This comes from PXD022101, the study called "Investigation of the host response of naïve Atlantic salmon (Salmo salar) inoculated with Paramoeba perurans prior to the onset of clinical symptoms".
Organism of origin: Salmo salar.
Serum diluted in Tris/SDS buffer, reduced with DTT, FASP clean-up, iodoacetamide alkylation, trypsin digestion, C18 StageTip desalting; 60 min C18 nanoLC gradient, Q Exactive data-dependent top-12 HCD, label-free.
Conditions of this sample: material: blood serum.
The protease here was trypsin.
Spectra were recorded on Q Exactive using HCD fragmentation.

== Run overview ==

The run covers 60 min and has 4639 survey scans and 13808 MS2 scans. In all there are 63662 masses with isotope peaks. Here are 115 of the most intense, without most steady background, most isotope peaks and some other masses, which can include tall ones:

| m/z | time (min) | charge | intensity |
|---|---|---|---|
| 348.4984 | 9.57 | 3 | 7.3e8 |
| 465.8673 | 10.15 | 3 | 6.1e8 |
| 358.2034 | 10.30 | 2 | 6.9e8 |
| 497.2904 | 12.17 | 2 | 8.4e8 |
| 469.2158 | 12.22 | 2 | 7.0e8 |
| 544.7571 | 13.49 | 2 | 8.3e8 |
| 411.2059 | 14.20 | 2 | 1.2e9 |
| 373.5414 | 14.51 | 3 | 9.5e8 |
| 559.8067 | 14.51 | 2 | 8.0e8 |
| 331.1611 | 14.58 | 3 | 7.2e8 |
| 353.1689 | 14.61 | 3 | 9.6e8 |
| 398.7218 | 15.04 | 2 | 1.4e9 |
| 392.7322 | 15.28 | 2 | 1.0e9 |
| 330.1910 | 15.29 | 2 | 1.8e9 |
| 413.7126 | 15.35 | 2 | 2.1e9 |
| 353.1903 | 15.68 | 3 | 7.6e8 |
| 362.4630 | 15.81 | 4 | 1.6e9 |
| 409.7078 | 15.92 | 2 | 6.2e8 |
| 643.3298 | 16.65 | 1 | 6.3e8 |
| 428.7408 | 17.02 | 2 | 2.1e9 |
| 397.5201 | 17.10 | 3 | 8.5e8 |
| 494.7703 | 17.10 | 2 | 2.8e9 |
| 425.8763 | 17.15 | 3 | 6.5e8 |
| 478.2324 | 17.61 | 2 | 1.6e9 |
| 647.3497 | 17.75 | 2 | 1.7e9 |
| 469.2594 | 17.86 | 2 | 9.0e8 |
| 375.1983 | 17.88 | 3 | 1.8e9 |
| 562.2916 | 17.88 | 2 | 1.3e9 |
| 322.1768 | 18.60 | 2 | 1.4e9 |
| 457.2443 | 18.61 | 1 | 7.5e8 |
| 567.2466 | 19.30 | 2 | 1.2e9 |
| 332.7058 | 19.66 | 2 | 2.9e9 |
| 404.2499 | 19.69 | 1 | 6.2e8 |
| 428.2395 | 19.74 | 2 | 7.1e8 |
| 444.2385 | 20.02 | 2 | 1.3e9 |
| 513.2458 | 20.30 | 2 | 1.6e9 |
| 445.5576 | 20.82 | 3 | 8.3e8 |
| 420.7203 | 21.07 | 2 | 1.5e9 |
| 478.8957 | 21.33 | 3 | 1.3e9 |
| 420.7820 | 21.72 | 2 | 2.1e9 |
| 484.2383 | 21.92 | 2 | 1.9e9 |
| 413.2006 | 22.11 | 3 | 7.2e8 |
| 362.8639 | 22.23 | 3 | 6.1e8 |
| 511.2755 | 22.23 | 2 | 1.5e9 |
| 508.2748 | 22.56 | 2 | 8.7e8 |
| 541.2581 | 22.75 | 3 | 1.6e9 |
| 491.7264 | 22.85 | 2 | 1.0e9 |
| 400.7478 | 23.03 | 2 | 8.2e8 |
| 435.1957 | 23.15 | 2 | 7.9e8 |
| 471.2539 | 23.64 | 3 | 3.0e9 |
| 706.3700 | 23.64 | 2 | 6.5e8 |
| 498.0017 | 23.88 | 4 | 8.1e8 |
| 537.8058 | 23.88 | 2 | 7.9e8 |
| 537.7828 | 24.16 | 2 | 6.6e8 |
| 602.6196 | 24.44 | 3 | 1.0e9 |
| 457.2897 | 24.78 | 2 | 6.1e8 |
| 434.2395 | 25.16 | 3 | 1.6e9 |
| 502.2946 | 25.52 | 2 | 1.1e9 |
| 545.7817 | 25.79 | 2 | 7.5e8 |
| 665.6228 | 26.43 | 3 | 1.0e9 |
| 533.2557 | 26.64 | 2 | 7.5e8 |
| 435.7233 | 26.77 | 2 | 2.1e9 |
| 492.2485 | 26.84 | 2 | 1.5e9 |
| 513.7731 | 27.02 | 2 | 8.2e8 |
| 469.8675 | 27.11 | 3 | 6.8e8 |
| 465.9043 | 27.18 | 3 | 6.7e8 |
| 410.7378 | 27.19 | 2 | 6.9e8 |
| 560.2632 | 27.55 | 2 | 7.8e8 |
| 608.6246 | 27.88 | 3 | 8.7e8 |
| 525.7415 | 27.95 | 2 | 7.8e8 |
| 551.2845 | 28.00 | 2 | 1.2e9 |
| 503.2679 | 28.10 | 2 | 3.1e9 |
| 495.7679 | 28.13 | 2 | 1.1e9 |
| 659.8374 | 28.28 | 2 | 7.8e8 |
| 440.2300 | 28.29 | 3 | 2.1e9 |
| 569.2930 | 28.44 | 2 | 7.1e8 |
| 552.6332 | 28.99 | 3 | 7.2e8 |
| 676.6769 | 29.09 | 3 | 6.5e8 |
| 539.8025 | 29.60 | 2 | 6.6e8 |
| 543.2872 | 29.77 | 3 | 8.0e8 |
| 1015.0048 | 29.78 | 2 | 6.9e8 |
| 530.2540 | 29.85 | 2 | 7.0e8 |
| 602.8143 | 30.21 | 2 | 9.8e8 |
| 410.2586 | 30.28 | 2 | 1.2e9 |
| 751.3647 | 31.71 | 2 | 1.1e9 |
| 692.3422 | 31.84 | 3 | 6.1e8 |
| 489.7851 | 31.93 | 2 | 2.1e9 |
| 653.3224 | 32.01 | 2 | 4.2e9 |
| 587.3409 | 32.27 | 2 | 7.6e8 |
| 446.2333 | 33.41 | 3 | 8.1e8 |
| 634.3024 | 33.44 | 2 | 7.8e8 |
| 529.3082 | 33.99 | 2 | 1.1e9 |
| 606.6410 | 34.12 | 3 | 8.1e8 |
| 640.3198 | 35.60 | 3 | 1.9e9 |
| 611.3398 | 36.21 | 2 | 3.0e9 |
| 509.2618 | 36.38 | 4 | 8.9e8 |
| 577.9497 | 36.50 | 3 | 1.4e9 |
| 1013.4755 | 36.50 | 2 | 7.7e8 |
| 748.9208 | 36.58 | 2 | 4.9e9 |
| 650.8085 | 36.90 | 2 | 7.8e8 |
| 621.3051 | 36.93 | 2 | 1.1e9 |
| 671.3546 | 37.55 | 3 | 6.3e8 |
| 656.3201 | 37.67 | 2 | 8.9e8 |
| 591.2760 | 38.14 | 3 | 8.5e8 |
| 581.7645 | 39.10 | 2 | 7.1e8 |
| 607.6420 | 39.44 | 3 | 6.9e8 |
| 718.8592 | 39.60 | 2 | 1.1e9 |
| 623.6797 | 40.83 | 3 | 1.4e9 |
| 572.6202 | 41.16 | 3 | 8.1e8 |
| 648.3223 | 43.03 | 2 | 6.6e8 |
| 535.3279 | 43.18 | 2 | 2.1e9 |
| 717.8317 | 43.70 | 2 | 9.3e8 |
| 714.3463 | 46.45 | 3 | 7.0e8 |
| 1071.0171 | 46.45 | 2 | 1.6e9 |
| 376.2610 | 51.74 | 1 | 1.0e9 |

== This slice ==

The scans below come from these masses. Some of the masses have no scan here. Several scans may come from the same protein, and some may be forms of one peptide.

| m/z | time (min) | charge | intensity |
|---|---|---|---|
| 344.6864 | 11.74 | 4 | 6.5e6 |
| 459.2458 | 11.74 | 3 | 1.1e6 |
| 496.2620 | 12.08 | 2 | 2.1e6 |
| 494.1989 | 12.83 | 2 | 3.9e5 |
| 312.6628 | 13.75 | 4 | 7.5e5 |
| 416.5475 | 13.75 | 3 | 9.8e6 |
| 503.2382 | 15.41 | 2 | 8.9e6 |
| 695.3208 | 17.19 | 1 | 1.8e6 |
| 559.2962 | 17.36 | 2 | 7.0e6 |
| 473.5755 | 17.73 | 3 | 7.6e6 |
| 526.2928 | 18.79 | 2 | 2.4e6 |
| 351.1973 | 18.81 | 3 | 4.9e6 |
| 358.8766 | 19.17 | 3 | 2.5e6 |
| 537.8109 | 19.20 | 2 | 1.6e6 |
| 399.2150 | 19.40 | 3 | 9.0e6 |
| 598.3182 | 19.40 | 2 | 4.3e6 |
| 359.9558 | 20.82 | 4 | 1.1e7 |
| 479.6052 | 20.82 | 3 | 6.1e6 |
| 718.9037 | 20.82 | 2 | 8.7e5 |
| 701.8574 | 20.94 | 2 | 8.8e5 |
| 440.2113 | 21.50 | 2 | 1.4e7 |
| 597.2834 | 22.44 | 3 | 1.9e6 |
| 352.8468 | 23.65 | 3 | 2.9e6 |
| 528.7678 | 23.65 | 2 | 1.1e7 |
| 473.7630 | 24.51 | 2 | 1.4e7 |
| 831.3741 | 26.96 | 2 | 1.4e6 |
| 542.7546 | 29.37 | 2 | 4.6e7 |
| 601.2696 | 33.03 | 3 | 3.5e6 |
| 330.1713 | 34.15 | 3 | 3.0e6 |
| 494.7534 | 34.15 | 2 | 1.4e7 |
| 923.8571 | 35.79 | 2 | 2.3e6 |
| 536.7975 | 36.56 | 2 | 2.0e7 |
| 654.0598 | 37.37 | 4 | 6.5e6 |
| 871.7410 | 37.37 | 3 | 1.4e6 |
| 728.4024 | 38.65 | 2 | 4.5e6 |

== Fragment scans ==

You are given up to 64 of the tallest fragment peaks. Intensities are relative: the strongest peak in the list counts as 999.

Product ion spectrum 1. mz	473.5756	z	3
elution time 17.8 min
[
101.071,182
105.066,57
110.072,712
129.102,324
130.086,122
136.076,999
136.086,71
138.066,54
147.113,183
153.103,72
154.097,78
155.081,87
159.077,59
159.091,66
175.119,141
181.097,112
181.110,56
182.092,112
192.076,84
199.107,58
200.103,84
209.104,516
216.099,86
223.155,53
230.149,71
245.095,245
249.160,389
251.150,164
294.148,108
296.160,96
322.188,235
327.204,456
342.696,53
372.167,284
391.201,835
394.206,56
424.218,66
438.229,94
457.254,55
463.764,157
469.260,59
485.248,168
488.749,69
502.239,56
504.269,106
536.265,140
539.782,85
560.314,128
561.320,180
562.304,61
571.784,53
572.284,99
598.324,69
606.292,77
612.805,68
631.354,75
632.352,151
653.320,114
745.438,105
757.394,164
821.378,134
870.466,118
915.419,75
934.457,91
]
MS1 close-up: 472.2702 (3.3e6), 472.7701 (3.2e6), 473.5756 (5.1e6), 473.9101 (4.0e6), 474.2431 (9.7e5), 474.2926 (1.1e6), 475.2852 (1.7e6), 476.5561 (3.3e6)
Interpretation: LYAHLSQSQPM(+15.99)K (confidence 99%)
Assigned peaks: Imm-Q 101.071 | Imm-H 110.072 | y_1-18 129.102 | y_1-17 130.086 | Imm-Y 136.076 | y_1 147.113 | int(AH-28) 181.110 | int(AH) 209.104 | int(SQ) 216.099 | int(HL-28) 223.155 | y_2-64 230.149 | int(PM(+15.99)) 245.095 | a_2 249.160 | int(HL) 251.150 | y_2 294.148 | int(AHL) 322.188 | y_3-64 327.204 | int(YAH) 372.167 | y_3 391.201 | a_4 457.254 | b_4 485.248 | y_4-17 502.239 | y_9-64^2 504.269 | y_9^2 536.265 | y_10-64^2 539.782 | y_10^2 571.784 | y_5 606.292 | y_11^2 653.320 | y_7 821.378 | y_8-64 870.466 | y_8 934.457

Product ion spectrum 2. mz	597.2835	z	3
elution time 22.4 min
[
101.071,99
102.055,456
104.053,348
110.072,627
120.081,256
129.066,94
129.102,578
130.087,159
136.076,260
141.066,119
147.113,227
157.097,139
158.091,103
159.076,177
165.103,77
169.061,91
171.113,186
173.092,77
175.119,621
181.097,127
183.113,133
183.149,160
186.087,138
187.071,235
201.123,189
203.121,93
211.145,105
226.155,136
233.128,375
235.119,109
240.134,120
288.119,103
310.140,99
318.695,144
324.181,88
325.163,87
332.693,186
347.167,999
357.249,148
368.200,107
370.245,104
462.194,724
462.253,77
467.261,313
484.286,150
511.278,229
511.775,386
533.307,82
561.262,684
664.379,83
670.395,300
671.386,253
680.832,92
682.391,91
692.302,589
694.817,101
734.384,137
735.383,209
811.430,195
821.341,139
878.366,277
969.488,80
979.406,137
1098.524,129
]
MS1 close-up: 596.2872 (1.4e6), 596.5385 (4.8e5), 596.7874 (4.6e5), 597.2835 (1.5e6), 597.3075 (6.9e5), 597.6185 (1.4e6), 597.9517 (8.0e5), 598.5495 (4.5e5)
Interpretation: KQLNPTETGEMVDGDR (confidence 99%)
Assigned peaks: Imm-Q 101.071 | Imm-E 102.055 | Imm-M 104.053 | b_2-18^2 120.081 | int(TG-18) 141.066 | y_1-17 158.091 | int(TG) 159.076 | int(GE-18) 169.061 | y_1 175.119 | int(GE) 187.071 | b_2-17 240.134 | int(ETG) 288.119 | b_6-18^2 332.693 | y_3 347.167 | b_3 370.245 | y_4 462.194 | b_4-17 467.261 | b_4 484.286 | y_5 561.262 | b_6-18 664.379 | b_6 682.391 | y_6 692.302 | b_7 811.430 | y_7 821.341 | y_8 878.366 | b_9 969.488 | y_9 979.406

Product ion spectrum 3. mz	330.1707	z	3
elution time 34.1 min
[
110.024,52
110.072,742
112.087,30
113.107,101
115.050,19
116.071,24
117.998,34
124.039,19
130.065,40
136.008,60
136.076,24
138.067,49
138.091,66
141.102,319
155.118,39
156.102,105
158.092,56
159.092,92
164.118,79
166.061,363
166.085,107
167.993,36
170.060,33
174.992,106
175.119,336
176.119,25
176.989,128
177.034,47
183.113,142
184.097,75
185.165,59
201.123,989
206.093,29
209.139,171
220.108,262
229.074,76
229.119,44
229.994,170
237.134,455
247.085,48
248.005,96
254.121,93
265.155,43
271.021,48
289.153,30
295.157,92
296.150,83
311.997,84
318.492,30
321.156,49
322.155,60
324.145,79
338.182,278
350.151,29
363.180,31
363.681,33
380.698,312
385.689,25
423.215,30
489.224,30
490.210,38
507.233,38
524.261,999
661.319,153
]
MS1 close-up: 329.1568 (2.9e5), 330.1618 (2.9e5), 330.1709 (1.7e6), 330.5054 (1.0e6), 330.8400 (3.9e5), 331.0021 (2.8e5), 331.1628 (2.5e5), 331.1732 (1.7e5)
Interpretation: DLVHWYR (confidence 99%)
Assigned peaks: Imm-H 110.072 | Imm-R-17 112.087 | Imm-Y 136.076 | y_1-17 158.092 | Imm-W 159.092 | y_1 175.119 | a_2 201.123 | int(VH-28) 209.139 | b_2 229.119 | int(VH) 237.134 | y_3-17^2 254.121 | int(HW-28) 296.150 | y_2-17 321.156 | int(WY-28) 322.155 | int(HW) 324.145 | y_2 338.182 | int(WY) 350.151 | y_5^2 380.698 | int(VHW) 423.215 | y_3-17 507.233 | y_3 524.261 | y_4 661.319

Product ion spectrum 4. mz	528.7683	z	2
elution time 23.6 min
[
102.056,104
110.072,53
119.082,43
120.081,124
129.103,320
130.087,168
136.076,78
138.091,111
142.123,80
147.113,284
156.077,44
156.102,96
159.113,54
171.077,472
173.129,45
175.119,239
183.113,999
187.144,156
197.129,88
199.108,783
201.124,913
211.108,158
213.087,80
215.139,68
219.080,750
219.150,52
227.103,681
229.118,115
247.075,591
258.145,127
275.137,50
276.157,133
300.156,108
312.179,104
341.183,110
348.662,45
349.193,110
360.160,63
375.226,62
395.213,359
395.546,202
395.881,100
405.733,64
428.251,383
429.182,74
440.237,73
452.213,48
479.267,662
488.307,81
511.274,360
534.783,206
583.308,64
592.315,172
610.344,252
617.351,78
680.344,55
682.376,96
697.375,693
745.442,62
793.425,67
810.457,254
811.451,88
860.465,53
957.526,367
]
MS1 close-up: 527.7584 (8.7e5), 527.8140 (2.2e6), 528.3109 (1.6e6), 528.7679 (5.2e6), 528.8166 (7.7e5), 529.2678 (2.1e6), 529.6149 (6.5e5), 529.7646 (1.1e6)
Interpretation: DMLSVAQHR (confidence 99%)
Assigned peaks: Imm-H 110.072 | y_1 175.119 | a_2 219.080 | b_2 247.075 | int(SVA) 258.145 | y_2 312.179 | y_6^2 349.193 | b_3 360.160 | y_7^2 405.733 | b_4-18 429.182 | y_3 440.237 | y_4 511.274 | y_5 610.344 | y_6-17 680.344 | y_6 697.375 | y_7 810.457

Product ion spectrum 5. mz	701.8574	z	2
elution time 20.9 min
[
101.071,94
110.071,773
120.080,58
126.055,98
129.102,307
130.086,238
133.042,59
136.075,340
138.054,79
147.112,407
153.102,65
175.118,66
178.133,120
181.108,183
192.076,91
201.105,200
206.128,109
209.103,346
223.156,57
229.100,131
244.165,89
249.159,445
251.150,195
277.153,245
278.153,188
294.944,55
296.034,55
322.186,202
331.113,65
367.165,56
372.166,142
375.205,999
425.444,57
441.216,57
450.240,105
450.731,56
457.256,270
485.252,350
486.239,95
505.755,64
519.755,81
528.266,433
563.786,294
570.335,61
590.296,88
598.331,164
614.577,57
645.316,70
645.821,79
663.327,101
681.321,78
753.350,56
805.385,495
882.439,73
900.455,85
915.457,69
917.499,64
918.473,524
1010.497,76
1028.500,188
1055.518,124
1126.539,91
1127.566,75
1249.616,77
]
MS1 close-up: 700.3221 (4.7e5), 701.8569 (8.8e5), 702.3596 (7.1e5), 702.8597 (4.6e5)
Against scan 1, the neutral mass is about 16.00 Da lighter. Shared peaks include that scan's b_4 and y_1. Moved by the same mass, divided by the ion's charge: that scan's y_3 to 375.205, y_5 to 590.296, y_7 to 805.385, y_8 to 918.473, y_9^2 to 528.266.
Interpretation: LYAHLSQSQPMK (confidence 99%)
Assigned peaks: Imm-Q 101.071 | Imm-H 110.071 | y_1-18 129.102 | y_1-17 130.086 | Imm-Y 136.075 | y_1 147.112 | int(AH-28) 181.108 | int(PM-28) 201.105 | int(AH) 209.103 | int(HL-28) 223.156 | int(PM) 229.100 | a_2 249.159 | int(HL) 251.150 | b_2 277.153 | y_2 278.153 | int(AHL) 322.186 | int(YAH) 372.166 | y_3 375.205 | b_8^2 450.731 | a_4 457.256 | b_4 485.252 | y_4-17 486.239 | b_9-18^2 505.755 | y_9-17^2 519.755 | y_9^2 528.266 | y_10^2 563.786 | a_5 570.335 | y_5 590.296 | b_5 598.331 | y_11^2 645.316 | y_11^2 M+1 645.821 | y_7 805.385 | b_8-18 882.439 | b_8 900.455 | y_8 918.473 | b_9-18 1010.497 | y_9 1055.518

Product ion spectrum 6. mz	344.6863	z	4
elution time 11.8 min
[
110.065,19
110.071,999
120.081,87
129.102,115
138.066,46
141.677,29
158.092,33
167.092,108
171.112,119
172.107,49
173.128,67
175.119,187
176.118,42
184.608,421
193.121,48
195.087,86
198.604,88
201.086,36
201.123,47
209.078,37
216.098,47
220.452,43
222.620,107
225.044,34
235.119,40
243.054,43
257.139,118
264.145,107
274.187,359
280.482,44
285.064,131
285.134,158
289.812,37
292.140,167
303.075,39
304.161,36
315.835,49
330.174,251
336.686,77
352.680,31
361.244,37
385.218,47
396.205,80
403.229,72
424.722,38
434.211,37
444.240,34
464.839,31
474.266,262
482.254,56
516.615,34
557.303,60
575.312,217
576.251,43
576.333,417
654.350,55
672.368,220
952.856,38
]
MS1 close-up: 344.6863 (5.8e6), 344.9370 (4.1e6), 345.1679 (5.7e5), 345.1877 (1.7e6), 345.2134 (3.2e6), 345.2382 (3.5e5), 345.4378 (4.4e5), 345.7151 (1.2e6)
Interpretation: KFHPGHPTAEVR (confidence 99%)
Assigned peaks: Imm-H 110.071 | Imm-F 120.081 | y_1-17 158.092 | int(GH-28) 167.092 | y_1 175.119 | int(GH) 195.087 | b_3-17^2 198.604 | int(AE) 201.086 | int(HP) 235.119 | int(FH-28) 257.139 | y_2 274.187 | int(FH) 285.134 | int(HPG) 292.140 | y_6^2 336.686 | b_6^2 352.680 | y_3-18 385.218 | b_3-17 396.205 | y_3 403.229 | y_8-18^2 424.722 | y_4 474.266 | y_9^2 482.254 | y_5-18 557.303 | y_5 575.312 | y_6-18 654.350 | y_6 672.368

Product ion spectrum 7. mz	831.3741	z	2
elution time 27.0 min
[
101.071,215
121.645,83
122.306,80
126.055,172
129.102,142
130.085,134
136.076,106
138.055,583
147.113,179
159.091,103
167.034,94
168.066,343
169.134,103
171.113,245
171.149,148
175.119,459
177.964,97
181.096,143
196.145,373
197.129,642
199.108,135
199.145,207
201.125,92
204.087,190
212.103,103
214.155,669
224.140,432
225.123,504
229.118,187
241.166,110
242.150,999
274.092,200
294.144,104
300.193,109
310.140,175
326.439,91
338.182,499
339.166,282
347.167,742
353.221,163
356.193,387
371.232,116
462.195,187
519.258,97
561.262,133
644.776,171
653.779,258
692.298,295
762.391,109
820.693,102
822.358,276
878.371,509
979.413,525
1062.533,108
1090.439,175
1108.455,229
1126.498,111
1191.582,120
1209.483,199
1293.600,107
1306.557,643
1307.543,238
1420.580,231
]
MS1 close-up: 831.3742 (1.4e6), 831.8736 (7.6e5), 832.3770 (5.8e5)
Against scan 2, the neutral mass is about 128.10 Da lighter. The peaks in common include scan 2's y_1, y_3, y_4, y_5, y_6, y_8 and y_9. Moved by the same mass: that scan's b_3 to 242.150 (b_2 here), b_4 to 356.193 (b_3 here).
Interpretation: QLNPTETGEMVDGDR (confidence 99%)
Assigned peaks: a_1 101.071 | int(PT-28) 171.113 | y_1 175.119 | int(PT-18) 181.096 | int(PT) 199.108 | int(NP) 212.103 | a_2 214.155 | b_2-18 224.140 | b_2-17 225.123 | b_2 242.150 | b_3-18 338.182 | b_3-17 339.166 | y_3 347.167 | b_3 356.193 | y_4 462.195 | y_5 561.262 | y_12-18^2 644.776 | y_12^2 653.779 | y_6 692.298 | y_8 878.371 | y_9 979.413 | y_10-18 1090.439 | y_10 1108.455 | y_12 1306.557

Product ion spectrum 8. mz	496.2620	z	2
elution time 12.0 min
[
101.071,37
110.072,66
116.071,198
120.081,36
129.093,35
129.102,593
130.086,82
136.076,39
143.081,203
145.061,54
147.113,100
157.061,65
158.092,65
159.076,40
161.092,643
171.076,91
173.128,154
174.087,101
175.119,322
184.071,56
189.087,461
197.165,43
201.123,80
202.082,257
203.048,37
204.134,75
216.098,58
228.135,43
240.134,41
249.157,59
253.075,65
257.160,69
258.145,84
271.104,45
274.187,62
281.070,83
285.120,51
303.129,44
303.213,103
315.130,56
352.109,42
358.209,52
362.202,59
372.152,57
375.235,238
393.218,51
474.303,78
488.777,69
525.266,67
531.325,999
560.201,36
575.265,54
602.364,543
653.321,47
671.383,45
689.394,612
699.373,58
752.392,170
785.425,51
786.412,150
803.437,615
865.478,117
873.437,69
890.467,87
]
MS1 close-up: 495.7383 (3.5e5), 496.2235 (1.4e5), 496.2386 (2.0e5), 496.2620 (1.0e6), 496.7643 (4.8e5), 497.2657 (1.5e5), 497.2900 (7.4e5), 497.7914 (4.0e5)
Interpretation: TSNSAGVTVR (confidence 99%)
Assigned peaks: y_1-17 158.092 | int(SA) 159.076 | a_2 161.092 | b_2-18 171.076 | int(VT-28) 173.128 | int(SN-28) 174.087 | y_1 175.119 | int(SN-18) 184.071 | b_2 189.087 | int(VT) 201.123 | int(SN) 202.082 | int(SAG) 216.098 | int(AGV) 228.135 | int(GVT-18) 240.134 | y_2-17 257.160 | int(GVT) 258.145 | y_2 274.187 | b_3-18 285.120 | b_3 303.129 | y_3-17 358.209 | b_4-18 372.152 | y_3 375.235 | y_8-18^2 393.218 | y_4 474.303 | y_5 531.325 | y_6 602.364 | y_7-18 671.383 | y_7 689.394 | y_8-18 785.425 | y_8-17 786.412 | y_8 803.437 | y_9-17 873.437 | y_9 890.467

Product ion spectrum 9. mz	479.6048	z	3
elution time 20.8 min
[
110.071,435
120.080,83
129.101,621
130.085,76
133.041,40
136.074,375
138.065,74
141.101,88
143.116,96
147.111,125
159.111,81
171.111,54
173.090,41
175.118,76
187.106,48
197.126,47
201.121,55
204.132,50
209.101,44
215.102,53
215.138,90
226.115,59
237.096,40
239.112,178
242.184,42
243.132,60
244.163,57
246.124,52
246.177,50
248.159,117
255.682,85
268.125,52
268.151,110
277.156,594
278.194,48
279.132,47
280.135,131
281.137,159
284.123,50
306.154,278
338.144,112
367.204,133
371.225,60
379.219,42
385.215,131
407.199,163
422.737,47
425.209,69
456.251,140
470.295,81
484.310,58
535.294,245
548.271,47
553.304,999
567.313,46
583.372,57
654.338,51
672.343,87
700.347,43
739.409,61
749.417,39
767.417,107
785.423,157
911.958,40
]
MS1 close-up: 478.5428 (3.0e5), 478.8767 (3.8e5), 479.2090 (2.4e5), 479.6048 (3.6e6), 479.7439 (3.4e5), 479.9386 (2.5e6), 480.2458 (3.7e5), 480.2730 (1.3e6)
Interpretation: IKELVDSVPAHTK (confidence 90%)
Assigned peaks: Imm-H 110.071 | y_1-18 129.101 | y_1-17 130.085 | y_1 147.111 | int(SV-28) 159.111 | int(SV) 187.106 | int(VP) 197.126 | int(AH) 209.101 | int(VD) 215.102 | int(EL-28) 215.138 | int(HT) 239.112 | b_2 242.184 | int(EL) 243.132 | y_2 248.159 | y_5-18^2 268.151 | y_5^2 277.156 | int(PAH) 306.154 | y_3-18 367.204 | b_3 371.225 | y_3 385.215 | int(PAHT) 407.199 | y_4 456.251 | int(KELV) 470.295 | b_4 484.310 | y_5-18 535.294 | y_5 553.304 | b_5 583.372 | y_7 739.409 | b_7-18 767.417

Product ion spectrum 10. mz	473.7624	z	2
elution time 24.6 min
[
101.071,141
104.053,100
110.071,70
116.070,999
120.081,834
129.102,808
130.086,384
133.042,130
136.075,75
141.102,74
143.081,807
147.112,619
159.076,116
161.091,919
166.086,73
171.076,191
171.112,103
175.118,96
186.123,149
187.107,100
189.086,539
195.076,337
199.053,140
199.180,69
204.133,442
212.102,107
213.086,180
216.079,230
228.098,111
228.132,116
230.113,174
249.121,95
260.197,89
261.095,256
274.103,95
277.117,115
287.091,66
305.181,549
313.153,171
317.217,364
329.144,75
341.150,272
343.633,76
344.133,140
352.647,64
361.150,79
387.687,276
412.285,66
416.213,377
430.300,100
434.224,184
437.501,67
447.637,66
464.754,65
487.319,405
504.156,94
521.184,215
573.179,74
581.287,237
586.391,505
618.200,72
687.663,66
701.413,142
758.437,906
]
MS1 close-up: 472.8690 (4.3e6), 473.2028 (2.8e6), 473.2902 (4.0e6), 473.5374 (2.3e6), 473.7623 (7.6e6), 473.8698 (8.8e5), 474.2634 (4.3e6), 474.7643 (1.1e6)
Interpretation: STGDVGLGLK (confidence 99%)
Assigned peaks: y_1-18 129.102 | y_1-17 130.086 | y_1 147.112 | a_2 161.091 | b_2-18 171.076 | b_2 189.086 | b_3-18 228.098 | int(GLG) 228.132 | y_2 260.197 | int(TGD) 274.103 | y_3 317.217 | int(GDVG) 329.144 | y_4 430.300 | prec-18^2 464.754 | y_5 487.319 | y_6 586.391 | y_7 701.413 | y_8 758.437

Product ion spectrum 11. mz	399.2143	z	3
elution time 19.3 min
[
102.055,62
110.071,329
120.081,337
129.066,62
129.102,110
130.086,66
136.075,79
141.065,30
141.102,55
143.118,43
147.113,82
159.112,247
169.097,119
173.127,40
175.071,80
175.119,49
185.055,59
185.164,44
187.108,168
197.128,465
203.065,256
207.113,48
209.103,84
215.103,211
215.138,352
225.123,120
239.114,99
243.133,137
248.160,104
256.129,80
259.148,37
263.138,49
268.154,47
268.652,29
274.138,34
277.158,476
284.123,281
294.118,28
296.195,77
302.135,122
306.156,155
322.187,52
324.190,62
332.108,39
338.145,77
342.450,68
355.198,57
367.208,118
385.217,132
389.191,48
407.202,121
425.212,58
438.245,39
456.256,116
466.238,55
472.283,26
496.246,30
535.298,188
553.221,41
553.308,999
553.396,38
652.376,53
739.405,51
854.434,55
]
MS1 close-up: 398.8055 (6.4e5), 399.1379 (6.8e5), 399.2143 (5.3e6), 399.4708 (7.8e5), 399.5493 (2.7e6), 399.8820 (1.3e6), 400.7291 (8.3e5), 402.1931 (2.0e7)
Relative to scan 9, this peptide measures about 241.17 Da lighter. Recurring here: that scan's y_1, y_2, y_3, y_4, y_5, y_5^2 and y_7. Moved by the same mass: that scan's b_4 to 243.133 (b_2 here).
Interpretation: ELVDSVPAHTK (confidence 99%)
Assigned peaks: a_1 102.055 | Imm-H 110.071 | y_1-18 129.102 | y_1-17 130.086 | int(PA-28) 141.102 | y_1 147.113 | int(SV-28) 159.112 | int(PA) 169.097 | int(DS-28) 175.071 | int(DS-18) 185.055 | int(SV) 187.108 | int(VP) 197.128 | int(DS) 203.065 | int(AH) 209.103 | int(VD) 215.103 | a_2 215.138 | b_2-18 225.123 | int(HT) 239.114 | b_2 243.133 | y_2 248.160 | y_5-18^2 268.154 | y_5^2 277.158 | int(VDS-18) 284.123 | int(VDS) 302.135 | int(PAH) 306.156 | b_3-18 324.190 | int(SVPA) 355.198 | y_3-18 367.208 | y_3 385.217 | int(PAHT) 407.202 | y_4-18 438.245 | y_4 456.256 | y_5-18 535.298 | y_5 553.308 | y_6 652.376 | y_7 739.405 | y_8 854.434

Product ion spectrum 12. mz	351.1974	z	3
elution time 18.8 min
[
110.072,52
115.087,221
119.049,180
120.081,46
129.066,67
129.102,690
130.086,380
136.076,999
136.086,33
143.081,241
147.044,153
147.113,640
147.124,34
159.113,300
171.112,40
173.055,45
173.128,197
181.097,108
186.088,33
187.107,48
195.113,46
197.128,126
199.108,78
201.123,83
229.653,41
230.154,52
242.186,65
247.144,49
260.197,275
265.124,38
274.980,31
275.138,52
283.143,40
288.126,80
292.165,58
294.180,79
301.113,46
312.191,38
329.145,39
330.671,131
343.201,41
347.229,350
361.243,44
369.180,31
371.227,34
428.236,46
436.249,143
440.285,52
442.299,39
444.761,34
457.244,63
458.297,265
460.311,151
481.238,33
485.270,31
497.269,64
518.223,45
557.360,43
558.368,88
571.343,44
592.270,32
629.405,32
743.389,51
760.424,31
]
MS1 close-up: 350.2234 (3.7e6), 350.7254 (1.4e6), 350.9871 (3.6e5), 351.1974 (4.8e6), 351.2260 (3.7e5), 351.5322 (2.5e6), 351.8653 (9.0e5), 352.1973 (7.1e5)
Interpretation: YKDGQLSLK (confidence 99%)
Assigned peaks: y_1-18 129.102 | y_1-17 130.086 | Imm-Y 136.076 | y_1 147.113 | int(DG) 173.055 | int(LS-28) 173.128 | int(GQ) 186.088 | int(LS) 201.123 | y_2-18 242.186 | y_2 260.197 | b_2-17 275.138 | b_5-17^2 288.126 | b_2 292.165 | int(DGQ) 301.113 | y_3 347.229 | y_8-17^2 436.249 | y_4-18 442.299 | y_8^2 444.761 | y_4 460.311 | y_5-17 571.343 | b_5 592.270 | y_7-17 743.389 | y_7 760.424

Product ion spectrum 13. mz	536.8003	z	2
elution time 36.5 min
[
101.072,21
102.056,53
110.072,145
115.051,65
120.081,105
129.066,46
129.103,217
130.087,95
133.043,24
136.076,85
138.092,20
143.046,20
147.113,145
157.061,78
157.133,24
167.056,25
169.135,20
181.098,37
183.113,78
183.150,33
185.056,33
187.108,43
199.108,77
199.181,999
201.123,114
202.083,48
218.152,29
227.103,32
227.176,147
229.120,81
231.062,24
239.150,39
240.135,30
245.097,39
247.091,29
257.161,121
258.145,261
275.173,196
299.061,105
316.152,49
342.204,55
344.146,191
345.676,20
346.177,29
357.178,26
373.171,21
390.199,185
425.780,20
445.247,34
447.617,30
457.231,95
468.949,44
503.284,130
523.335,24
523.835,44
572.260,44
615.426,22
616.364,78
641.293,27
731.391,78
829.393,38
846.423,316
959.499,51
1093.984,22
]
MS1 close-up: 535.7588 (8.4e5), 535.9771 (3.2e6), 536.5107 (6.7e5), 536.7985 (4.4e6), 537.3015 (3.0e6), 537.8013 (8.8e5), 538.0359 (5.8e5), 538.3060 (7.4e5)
Interpretation: LIDDILDQK (confidence 99%)
Assigned peaks: Imm-Q 101.072 | y_1-18 129.103 | y_1-17 130.087 | y_1 147.113 | a_2 199.181 | int(ID-28) 201.123 | b_2 227.176 | int(ID) 229.120 | int(DD) 231.062 | y_2-18 257.161 | y_2-17 258.145 | y_2 275.173 | b_3 342.204 | int(IDD) 344.146 | int(LDQ) 357.178 | y_3-17 373.171 | y_3 390.199 | b_4 457.231 | y_4 503.284 | y_5 616.364 | y_6 731.391 | y_7-17 829.393 | y_7 846.423 | y_8 959.499

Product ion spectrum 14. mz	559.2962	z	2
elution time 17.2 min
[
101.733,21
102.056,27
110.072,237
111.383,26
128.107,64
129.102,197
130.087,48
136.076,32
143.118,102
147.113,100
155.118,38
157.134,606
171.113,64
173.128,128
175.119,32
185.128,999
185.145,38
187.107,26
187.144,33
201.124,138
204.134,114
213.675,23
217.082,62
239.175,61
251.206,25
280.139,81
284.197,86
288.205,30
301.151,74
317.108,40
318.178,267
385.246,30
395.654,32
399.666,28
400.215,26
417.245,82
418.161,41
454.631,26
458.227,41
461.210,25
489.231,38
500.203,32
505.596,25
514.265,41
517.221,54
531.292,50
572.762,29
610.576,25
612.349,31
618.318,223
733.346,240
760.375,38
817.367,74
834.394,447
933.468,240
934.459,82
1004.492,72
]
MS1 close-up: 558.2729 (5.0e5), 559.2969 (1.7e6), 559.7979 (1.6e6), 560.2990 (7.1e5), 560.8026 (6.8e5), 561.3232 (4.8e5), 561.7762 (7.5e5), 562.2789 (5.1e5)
Interpretation: LAVTDSNVNGK (confidence 99%)
Assigned peaks: y_1-18 129.102 | y_1-17 130.087 | int(AV-28) 143.118 | y_1 147.113 | a_2 157.134 | int(AV) 171.113 | int(VT-28) 173.128 | b_2 185.128 | y_2-17 187.107 | int(VT) 201.124 | y_2 204.134 | int(TD) 217.082 | b_3 284.197 | y_3-17 301.151 | int(DSN) 317.108 | y_3 318.178 | b_4 385.246 | y_4-17 400.215 | y_4 417.245 | y_9-18^2 458.227 | y_5-17 514.265 | y_5 531.292 | y_6 618.318 | y_7 733.346 | y_8-17 817.367 | y_8 834.394 | y_9 933.468 | y_10 1004.492

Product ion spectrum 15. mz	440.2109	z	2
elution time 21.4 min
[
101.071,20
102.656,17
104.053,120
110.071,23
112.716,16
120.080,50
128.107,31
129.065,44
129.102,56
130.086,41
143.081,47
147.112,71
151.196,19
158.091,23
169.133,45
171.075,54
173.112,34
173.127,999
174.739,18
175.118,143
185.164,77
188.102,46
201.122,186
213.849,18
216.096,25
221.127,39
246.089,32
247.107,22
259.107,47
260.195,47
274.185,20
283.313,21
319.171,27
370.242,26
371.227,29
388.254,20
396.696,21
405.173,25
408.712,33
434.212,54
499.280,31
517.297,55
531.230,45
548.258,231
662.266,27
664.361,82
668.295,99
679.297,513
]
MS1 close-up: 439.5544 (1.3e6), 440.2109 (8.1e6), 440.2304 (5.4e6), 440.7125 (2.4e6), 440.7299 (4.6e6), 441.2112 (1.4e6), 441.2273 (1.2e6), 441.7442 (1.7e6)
Interpretation: SLMNC(+57.02)VR (confidence 99%)
Assigned peaks: Imm-M 104.053 | y_1-17 158.091 | a_2 173.127 | y_1 175.118 | b_2 201.122 | int(MN) 246.089 | y_2 274.185 | y_6^2 396.696 | y_3 434.212 | y_4-17 531.230 | y_4 548.258 | y_5-17 662.266 | y_5 679.297

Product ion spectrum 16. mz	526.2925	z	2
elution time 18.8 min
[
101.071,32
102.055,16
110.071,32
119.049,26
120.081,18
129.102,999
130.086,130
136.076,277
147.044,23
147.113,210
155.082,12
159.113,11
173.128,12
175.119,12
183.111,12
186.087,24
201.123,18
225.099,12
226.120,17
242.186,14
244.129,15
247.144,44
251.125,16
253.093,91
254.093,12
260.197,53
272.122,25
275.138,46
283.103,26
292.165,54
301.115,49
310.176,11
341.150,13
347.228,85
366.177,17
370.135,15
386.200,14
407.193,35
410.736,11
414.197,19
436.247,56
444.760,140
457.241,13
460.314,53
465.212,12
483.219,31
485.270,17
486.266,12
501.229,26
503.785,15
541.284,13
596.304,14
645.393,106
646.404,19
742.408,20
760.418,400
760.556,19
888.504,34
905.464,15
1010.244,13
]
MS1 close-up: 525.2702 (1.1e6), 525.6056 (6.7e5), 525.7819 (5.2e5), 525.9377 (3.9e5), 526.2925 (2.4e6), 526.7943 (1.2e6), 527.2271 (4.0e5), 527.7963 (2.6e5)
Same neutral mass as scan 12, in a different charge state and at about the same time. The peaks in common include scan 12's b_2, y_1, y_2, y_3, y_4, y_7 and y_8^2.
Interpretation: YKDGQLSLK (confidence 99%)
Assigned peaks: Imm-Q 101.071 | y_1-18 129.102 | y_1-17 130.086 | Imm-Y 136.076 | y_1 147.113 | int(LS-28) 173.128 | int(LS-18) 183.111 | int(GQ) 186.087 | int(LS) 201.123 | y_2-18 242.186 | int(KD) 244.129 | y_2 260.197 | b_2-17 275.138 | b_2 292.165 | int(DGQ) 301.115 | y_3 347.228 | int(GQLS) 386.200 | b_3 407.193 | int(DGQL) 414.197 | y_8-17^2 436.247 | y_8^2 444.760 | y_4 460.314 | y_6 645.393 | y_7-18 742.408 | y_7 760.418 | y_8 888.504 | b_8 905.464

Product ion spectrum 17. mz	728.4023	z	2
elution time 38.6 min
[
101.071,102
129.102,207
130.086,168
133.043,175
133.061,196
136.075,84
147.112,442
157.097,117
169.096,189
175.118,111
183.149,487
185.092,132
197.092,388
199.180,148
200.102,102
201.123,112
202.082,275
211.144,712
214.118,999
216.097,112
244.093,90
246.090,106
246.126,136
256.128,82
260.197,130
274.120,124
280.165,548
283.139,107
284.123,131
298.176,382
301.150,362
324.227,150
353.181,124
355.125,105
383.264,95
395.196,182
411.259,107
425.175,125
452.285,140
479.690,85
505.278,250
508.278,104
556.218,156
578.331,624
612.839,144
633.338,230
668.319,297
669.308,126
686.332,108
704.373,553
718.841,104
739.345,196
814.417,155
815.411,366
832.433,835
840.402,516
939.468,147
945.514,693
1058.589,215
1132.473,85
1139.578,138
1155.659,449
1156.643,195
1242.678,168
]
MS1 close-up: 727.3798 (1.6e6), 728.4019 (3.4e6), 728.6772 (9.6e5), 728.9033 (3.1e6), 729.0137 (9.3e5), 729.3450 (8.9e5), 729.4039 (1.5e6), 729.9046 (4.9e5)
Interpretation: VNSPLIQAQNMIK (confidence 99%)
Assigned peaks: Imm-Q 101.071 | y_1-18 129.102 | y_1-17 130.086 | y_1 147.112 | int(SP-28) 157.097 | int(PL-28) 183.149 | int(SP) 185.092 | b_2-17 197.092 | int(QA) 200.102 | int(NS) 202.082 | int(PL) 211.144 | b_2 214.118 | int(NM) 246.090 | y_2 260.197 | int(SPL-18) 280.165 | b_3-18 283.139 | b_3-17 284.123 | int(SPL) 298.176 | b_3 301.150 | int(PLI) 324.227 | int(SPLI) 411.259 | int(PLIQ) 452.285 | y_4 505.278 | y_10^2 578.331 | y_11-18^2 612.839 | y_5 633.338 | y_6 704.373 | y_7-17 815.411 | y_7 832.433 | y_8 945.514 | y_9 1058.589 | y_10 1155.659 | y_11 1242.678

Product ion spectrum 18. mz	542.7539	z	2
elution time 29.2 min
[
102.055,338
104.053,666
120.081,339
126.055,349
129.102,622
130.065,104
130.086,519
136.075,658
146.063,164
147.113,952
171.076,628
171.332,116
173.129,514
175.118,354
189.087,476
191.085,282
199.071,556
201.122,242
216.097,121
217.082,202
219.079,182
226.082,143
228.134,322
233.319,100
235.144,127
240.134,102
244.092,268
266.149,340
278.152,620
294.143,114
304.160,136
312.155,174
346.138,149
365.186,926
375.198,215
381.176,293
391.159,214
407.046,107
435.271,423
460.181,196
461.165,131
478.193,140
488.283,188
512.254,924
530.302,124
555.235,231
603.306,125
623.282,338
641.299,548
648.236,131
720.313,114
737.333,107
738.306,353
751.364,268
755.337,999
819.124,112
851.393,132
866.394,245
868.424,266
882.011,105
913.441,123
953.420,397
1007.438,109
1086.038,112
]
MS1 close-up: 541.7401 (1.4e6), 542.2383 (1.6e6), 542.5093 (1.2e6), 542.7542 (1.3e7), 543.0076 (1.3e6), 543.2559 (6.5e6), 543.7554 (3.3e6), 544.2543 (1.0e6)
Interpretation: ESLNEFSMK (confidence 99%)
Assigned peaks: a_1 102.055 | Imm-M 104.053 | Imm-F 120.081 | y_1-18 129.102 | y_1-17 130.086 | y_1 147.113 | int(SL-28) 173.129 | a_2 189.087 | int(SM-28) 191.085 | b_2-18 199.071 | int(SL) 201.122 | int(NE-28) 216.097 | b_2 217.082 | int(SM) 219.079 | int(NE-18) 226.082 | int(LN) 228.134 | int(NE) 244.092 | y_2 278.152 | b_3-18 312.155 | y_3 365.186 | int(NEF) 391.159 | int(NEFS) 478.193 | y_4 512.254 | b_5-18 555.235 | y_5-18 623.282 | y_5 641.299 | b_6 720.313 | y_6-18 737.333 | y_6-17 738.306 | y_6 755.337 | y_7-17 851.393 | y_7 868.424

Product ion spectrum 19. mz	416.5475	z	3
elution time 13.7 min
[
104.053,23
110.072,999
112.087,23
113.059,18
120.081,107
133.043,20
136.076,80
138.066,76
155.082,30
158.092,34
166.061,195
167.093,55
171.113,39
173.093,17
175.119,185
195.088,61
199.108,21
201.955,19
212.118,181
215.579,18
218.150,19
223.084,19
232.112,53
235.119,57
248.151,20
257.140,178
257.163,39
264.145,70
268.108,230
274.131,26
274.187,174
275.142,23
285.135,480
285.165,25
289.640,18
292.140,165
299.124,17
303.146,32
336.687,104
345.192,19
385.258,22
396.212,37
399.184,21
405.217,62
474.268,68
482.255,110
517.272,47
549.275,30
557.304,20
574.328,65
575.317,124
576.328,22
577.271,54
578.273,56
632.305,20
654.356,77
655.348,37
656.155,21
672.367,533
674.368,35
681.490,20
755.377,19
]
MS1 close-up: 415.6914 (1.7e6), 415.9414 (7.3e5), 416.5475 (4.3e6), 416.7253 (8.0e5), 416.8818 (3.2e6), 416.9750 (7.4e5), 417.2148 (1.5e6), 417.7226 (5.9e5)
Against scan 6, the neutral mass is about 128.10 Da lighter. Recurring here: scan 6's y_1, y_2, y_4, y_5, y_6, y_6^2 and y_9^2.
Interpretation: FHPGHPTAEVR (confidence 99%)
Assigned peaks: Imm-H 110.072 | Imm-R-17 112.087 | Imm-F 120.081 | int(PG) 155.082 | y_1-17 158.092 | int(GH-28) 167.093 | int(PT-28) 171.113 | int(TA) 173.093 | y_1 175.119 | int(GH) 195.088 | int(PT) 199.108 | int(HP) 235.119 | a_2 257.140 | y_2-17 257.163 | y_2 274.187 | b_2 285.135 | int(HPG) 292.140 | y_6^2 336.687 | y_7-18^2 396.212 | y_7^2 405.217 | y_4 474.268 | y_9^2 482.255 | y_5-18 557.304 | y_5 575.317 | y_6-18 654.356 | y_6-17 655.348 | y_6 672.367

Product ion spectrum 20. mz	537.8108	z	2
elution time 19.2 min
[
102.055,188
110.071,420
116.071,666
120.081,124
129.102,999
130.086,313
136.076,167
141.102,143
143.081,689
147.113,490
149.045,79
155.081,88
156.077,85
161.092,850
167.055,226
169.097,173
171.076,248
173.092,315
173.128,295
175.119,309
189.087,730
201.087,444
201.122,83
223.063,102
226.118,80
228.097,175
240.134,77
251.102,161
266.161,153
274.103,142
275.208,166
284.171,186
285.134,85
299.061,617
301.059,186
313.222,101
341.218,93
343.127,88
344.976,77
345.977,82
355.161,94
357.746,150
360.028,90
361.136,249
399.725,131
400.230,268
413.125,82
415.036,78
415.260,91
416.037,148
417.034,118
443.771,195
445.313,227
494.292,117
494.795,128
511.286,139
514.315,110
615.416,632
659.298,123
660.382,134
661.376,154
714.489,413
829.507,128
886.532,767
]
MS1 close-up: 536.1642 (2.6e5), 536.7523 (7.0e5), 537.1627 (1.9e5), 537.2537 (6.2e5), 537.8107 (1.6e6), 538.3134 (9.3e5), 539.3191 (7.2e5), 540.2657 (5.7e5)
Against scan 10, the neutral mass is about 128.10 Da heavier. Shared peaks include scan 10's b_2 and y_1. Moved by the same mass: that scan's y_3 to 445.313 (y_4 here), y_5 to 615.416 (y_6 here), y_6 to 714.489 (y_7 here), y_7 to 829.507 (y_8 here), y_8 to 886.532 (y_9 here).
Interpretation: STGDVGLGLKK (confidence 99%)
Assigned peaks: y_1-18 129.102 | y_1-17 130.086 | y_1 147.113 | a_2 161.092 | b_2-18 171.076 | b_2 189.087 | b_3-18 228.097 | int(TGD) 274.103 | y_2 275.208 | int(GLGL) 341.218 | b_4-18 343.127 | y_7^2 357.746 | b_4 361.136 | y_8^2 415.260 | y_9^2 443.771 | y_4 445.313 | y_10^2 494.292 | y_10^2 M+1 494.795 | y_6 615.416 | y_7 714.489 | y_8 829.507 | y_9 886.532

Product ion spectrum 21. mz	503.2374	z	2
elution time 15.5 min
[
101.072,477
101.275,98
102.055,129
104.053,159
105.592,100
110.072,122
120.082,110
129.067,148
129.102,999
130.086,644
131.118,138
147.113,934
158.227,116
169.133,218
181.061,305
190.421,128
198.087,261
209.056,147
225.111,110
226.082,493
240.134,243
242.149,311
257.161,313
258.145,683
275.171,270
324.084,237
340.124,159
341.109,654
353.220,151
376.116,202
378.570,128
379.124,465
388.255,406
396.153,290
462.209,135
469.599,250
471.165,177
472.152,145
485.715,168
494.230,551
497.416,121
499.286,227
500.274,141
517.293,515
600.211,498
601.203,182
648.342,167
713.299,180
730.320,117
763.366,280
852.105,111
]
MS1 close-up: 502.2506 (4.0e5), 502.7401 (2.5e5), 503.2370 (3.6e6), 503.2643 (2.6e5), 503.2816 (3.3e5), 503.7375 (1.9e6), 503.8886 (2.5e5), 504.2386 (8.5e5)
Interpretation: QNDMELQK (confidence 99%)
Assigned peaks: a_1 101.072 | Imm-E 102.055 | Imm-M 104.053 | y_1-18 129.102 | y_1-17 130.086 | y_1 147.113 | b_2-17 226.082 | int(LQ) 242.149 | y_2-18 257.161 | y_2-17 258.145 | y_2 275.171 | b_3-18 340.124 | b_3-17 341.109 | int(DME) 376.116 | y_3 388.255 | b_4-18 471.165 | b_4-17 472.152 | prec-18^2 494.230 | y_4-18 499.286 | y_4-17 500.274 | y_4 517.293 | b_5-18 600.211 | y_5 648.342 | y_6 763.366

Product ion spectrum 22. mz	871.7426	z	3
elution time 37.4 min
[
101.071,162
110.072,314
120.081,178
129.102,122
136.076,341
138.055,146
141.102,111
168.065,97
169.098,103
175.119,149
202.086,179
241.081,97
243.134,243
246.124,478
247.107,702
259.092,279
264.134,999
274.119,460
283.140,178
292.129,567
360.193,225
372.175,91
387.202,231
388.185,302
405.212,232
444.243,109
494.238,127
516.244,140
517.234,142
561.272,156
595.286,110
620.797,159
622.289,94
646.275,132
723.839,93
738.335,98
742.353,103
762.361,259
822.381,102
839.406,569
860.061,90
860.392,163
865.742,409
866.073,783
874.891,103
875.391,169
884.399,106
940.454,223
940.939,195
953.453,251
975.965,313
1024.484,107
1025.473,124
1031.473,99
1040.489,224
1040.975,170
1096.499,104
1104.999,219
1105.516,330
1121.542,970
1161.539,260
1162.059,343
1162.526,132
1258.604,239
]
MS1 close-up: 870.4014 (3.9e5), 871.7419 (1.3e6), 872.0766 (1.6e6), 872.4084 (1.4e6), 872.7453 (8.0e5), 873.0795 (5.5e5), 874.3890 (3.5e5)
Interpretation: QYIEEALQDHQHPANPFTTMSR (confidence 99%)
Assigned peaks: a_1 101.071 | Imm-H 110.072 | Imm-F 120.081 | Imm-Y 136.076 | int(PA-28) 141.102 | int(PA) 169.098 | y_1 175.119 | int(EE-18) 241.081 | int(IE) 243.134 | int(EE) 259.092 | a_2 264.134 | b_2-18 274.119 | int(PAN) 283.140 | b_2 292.129 | int(IEE) 372.175 | b_3-18 387.202 | b_3-17 388.185 | b_3 405.212 | y_4 494.238 | b_4-18 516.244 | b_4-17 517.234 | y_10^2 561.272 | y_5 595.286 | y_11-18^2 620.797 | b_5-17 646.275 | b_12-17^2 738.335 | y_6 742.353 | y_13^2 762.361 | y_7-17 822.381 | y_7 839.406 | prec-18^3 865.742 | prec-17^3 866.073 | y_15-18^2 874.891 | y_15-17^2 875.391 | y_16^2 940.454 | y_8 953.453 | y_17^2 975.965 | y_9 1024.484 | y_18-18^2 1031.473 | y_18^2 1040.489 | y_19-17^2 1096.499 | y_19^2 1104.999 | y_10 1121.542 | y_20^2 1161.539 | y_11 1258.604

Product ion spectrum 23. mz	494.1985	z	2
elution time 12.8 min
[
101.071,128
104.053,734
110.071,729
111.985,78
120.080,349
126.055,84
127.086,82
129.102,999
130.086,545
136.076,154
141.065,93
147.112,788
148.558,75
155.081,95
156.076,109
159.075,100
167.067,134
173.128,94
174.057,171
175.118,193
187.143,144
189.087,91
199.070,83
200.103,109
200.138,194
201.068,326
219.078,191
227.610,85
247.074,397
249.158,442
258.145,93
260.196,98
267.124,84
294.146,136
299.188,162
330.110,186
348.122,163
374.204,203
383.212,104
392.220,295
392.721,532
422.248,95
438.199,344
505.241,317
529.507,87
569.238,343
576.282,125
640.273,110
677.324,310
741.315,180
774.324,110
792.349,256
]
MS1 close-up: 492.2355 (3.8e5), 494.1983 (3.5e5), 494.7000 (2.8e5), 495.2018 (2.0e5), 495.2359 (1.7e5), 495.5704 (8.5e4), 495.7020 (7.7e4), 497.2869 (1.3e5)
Interpretation: MDTAMGSM(+15.99)K (confidence 99%)
Assigned peaks: Imm-M 104.053 | y_1-18 129.102 | y_1-17 130.086 | y_1 147.112 | a_2 219.078 | b_2 247.074 | y_2 294.146 | b_3-18 330.110 | b_3 348.122 | y_4-64 374.204 | y_4 438.199 | y_5-64 505.241 | y_5 569.238 | y_6 640.273 | y_7-64 677.324 | y_7 741.315 | y_8-64 792.349

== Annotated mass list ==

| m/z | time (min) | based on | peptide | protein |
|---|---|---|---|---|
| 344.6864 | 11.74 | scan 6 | KFHPGHPTAEVR | apoba |
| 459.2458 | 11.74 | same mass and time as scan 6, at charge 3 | KFHPGHPTAEVR | apoba |
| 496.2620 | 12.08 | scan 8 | TSNSAGVTVR | lcat |
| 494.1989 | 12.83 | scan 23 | MDTAMGSM(+15.99)K | apoba |
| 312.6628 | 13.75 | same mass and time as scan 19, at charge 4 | FHPGHPTAEVR | apoba |
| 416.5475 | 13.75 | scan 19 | FHPGHPTAEVR | apoba |
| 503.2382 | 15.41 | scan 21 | QNDMELQK | a variant or close relative of Plasma protease C1 inhibitor (A0A1S3RGH0) |
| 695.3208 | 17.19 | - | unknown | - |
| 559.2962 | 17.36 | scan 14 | LAVTDSNVNGK | apoba |
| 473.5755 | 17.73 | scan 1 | LYAHLSQSQPM(+15.99)K | Plasma protease C1 inhibitor (A0A1S3RGH0) |
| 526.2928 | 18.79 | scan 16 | YKDGQLSLK | apoba |
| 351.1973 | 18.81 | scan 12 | YKDGQLSLK | apoba |
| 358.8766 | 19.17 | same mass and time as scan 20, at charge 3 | STGDVGLGLKK | apoba |
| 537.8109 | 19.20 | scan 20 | STGDVGLGLKK | apoba |
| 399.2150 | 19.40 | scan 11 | ELVDSVPAHTK | a variant or close relative of Plasma protease C1 inhibitor (A0A1S3RGH0) |
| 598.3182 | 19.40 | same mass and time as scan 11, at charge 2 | ELVDSVPAHTK | a variant or close relative of Plasma protease C1 inhibitor (A0A1S3RGH0) |
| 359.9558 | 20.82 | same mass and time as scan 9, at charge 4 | IKELVDSVPAHTK | a variant or close relative of Plasma protease C1 inhibitor (A0A1S3RGH0) |
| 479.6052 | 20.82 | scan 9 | IKELVDSVPAHTK | a variant or close relative of Plasma protease C1 inhibitor (A0A1S3RGH0) |
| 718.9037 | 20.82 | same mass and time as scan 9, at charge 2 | IKELVDSVPAHTK | a variant or close relative of Plasma protease C1 inhibitor (A0A1S3RGH0) |
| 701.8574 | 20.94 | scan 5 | LYAHLSQSQPMK | Plasma protease C1 inhibitor (A0A1S3RGH0) |
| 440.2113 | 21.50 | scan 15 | SLMNC(+57.02)VR | apoba |
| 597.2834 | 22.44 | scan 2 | KQLNPTETGEMVDGDR | Plasma protease C1 inhibitor (A0A1S3RGH0) |
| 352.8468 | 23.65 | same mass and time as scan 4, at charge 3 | DMLSVAQHR | apoba |
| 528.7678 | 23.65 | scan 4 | DMLSVAQHR | apoba |
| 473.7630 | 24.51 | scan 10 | STGDVGLGLK | apoba |
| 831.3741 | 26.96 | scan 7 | QLNPTETGEMVDGDR | Plasma protease C1 inhibitor (A0A1S3RGH0) |
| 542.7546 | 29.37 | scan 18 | ESLNEFSMK | Plasma protease C1 inhibitor (A0A1S3RGH0) |
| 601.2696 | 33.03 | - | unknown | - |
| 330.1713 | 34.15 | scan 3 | DLVHWYR | a variant or close relative of Plasma protease C1 inhibitor (A0A1S3RGH0) |
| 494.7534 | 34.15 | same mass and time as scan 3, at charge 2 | DLVHWYR | a variant or close relative of Plasma protease C1 inhibitor (A0A1S3RGH0) |
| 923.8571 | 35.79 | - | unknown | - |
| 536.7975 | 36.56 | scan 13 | LIDDILDQK | apoba |
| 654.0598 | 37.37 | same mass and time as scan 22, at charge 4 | QYIEEALQDHQHPANPFTTMSR | apoba |
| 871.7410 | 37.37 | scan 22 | QYIEEALQDHQHPANPFTTMSR | apoba |
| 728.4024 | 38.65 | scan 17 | VNSPLIQAQNMIK | apoba |

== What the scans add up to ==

- Scans 1, 2, 3, 5, 7, 9, 11, 18 and 21: 8 peptides of Plasma protease C1 inhibitor (LOC106602690, A0A1S3RGH0) or of its close relatives.
- Scans 4, 6, 10, 12, 13, 14, 15, 16, 17, 19, 20, 22 and 23: 12 peptides of Apolipoprotein B-100 (apoba, A0A1S3SQ44). These scans cover residues 416-424, 439-450, 486-503, 600-621, 625-633, 1059-1069, 1184-1192, 1483-1495 and 1524-1532 of its 4369 residues.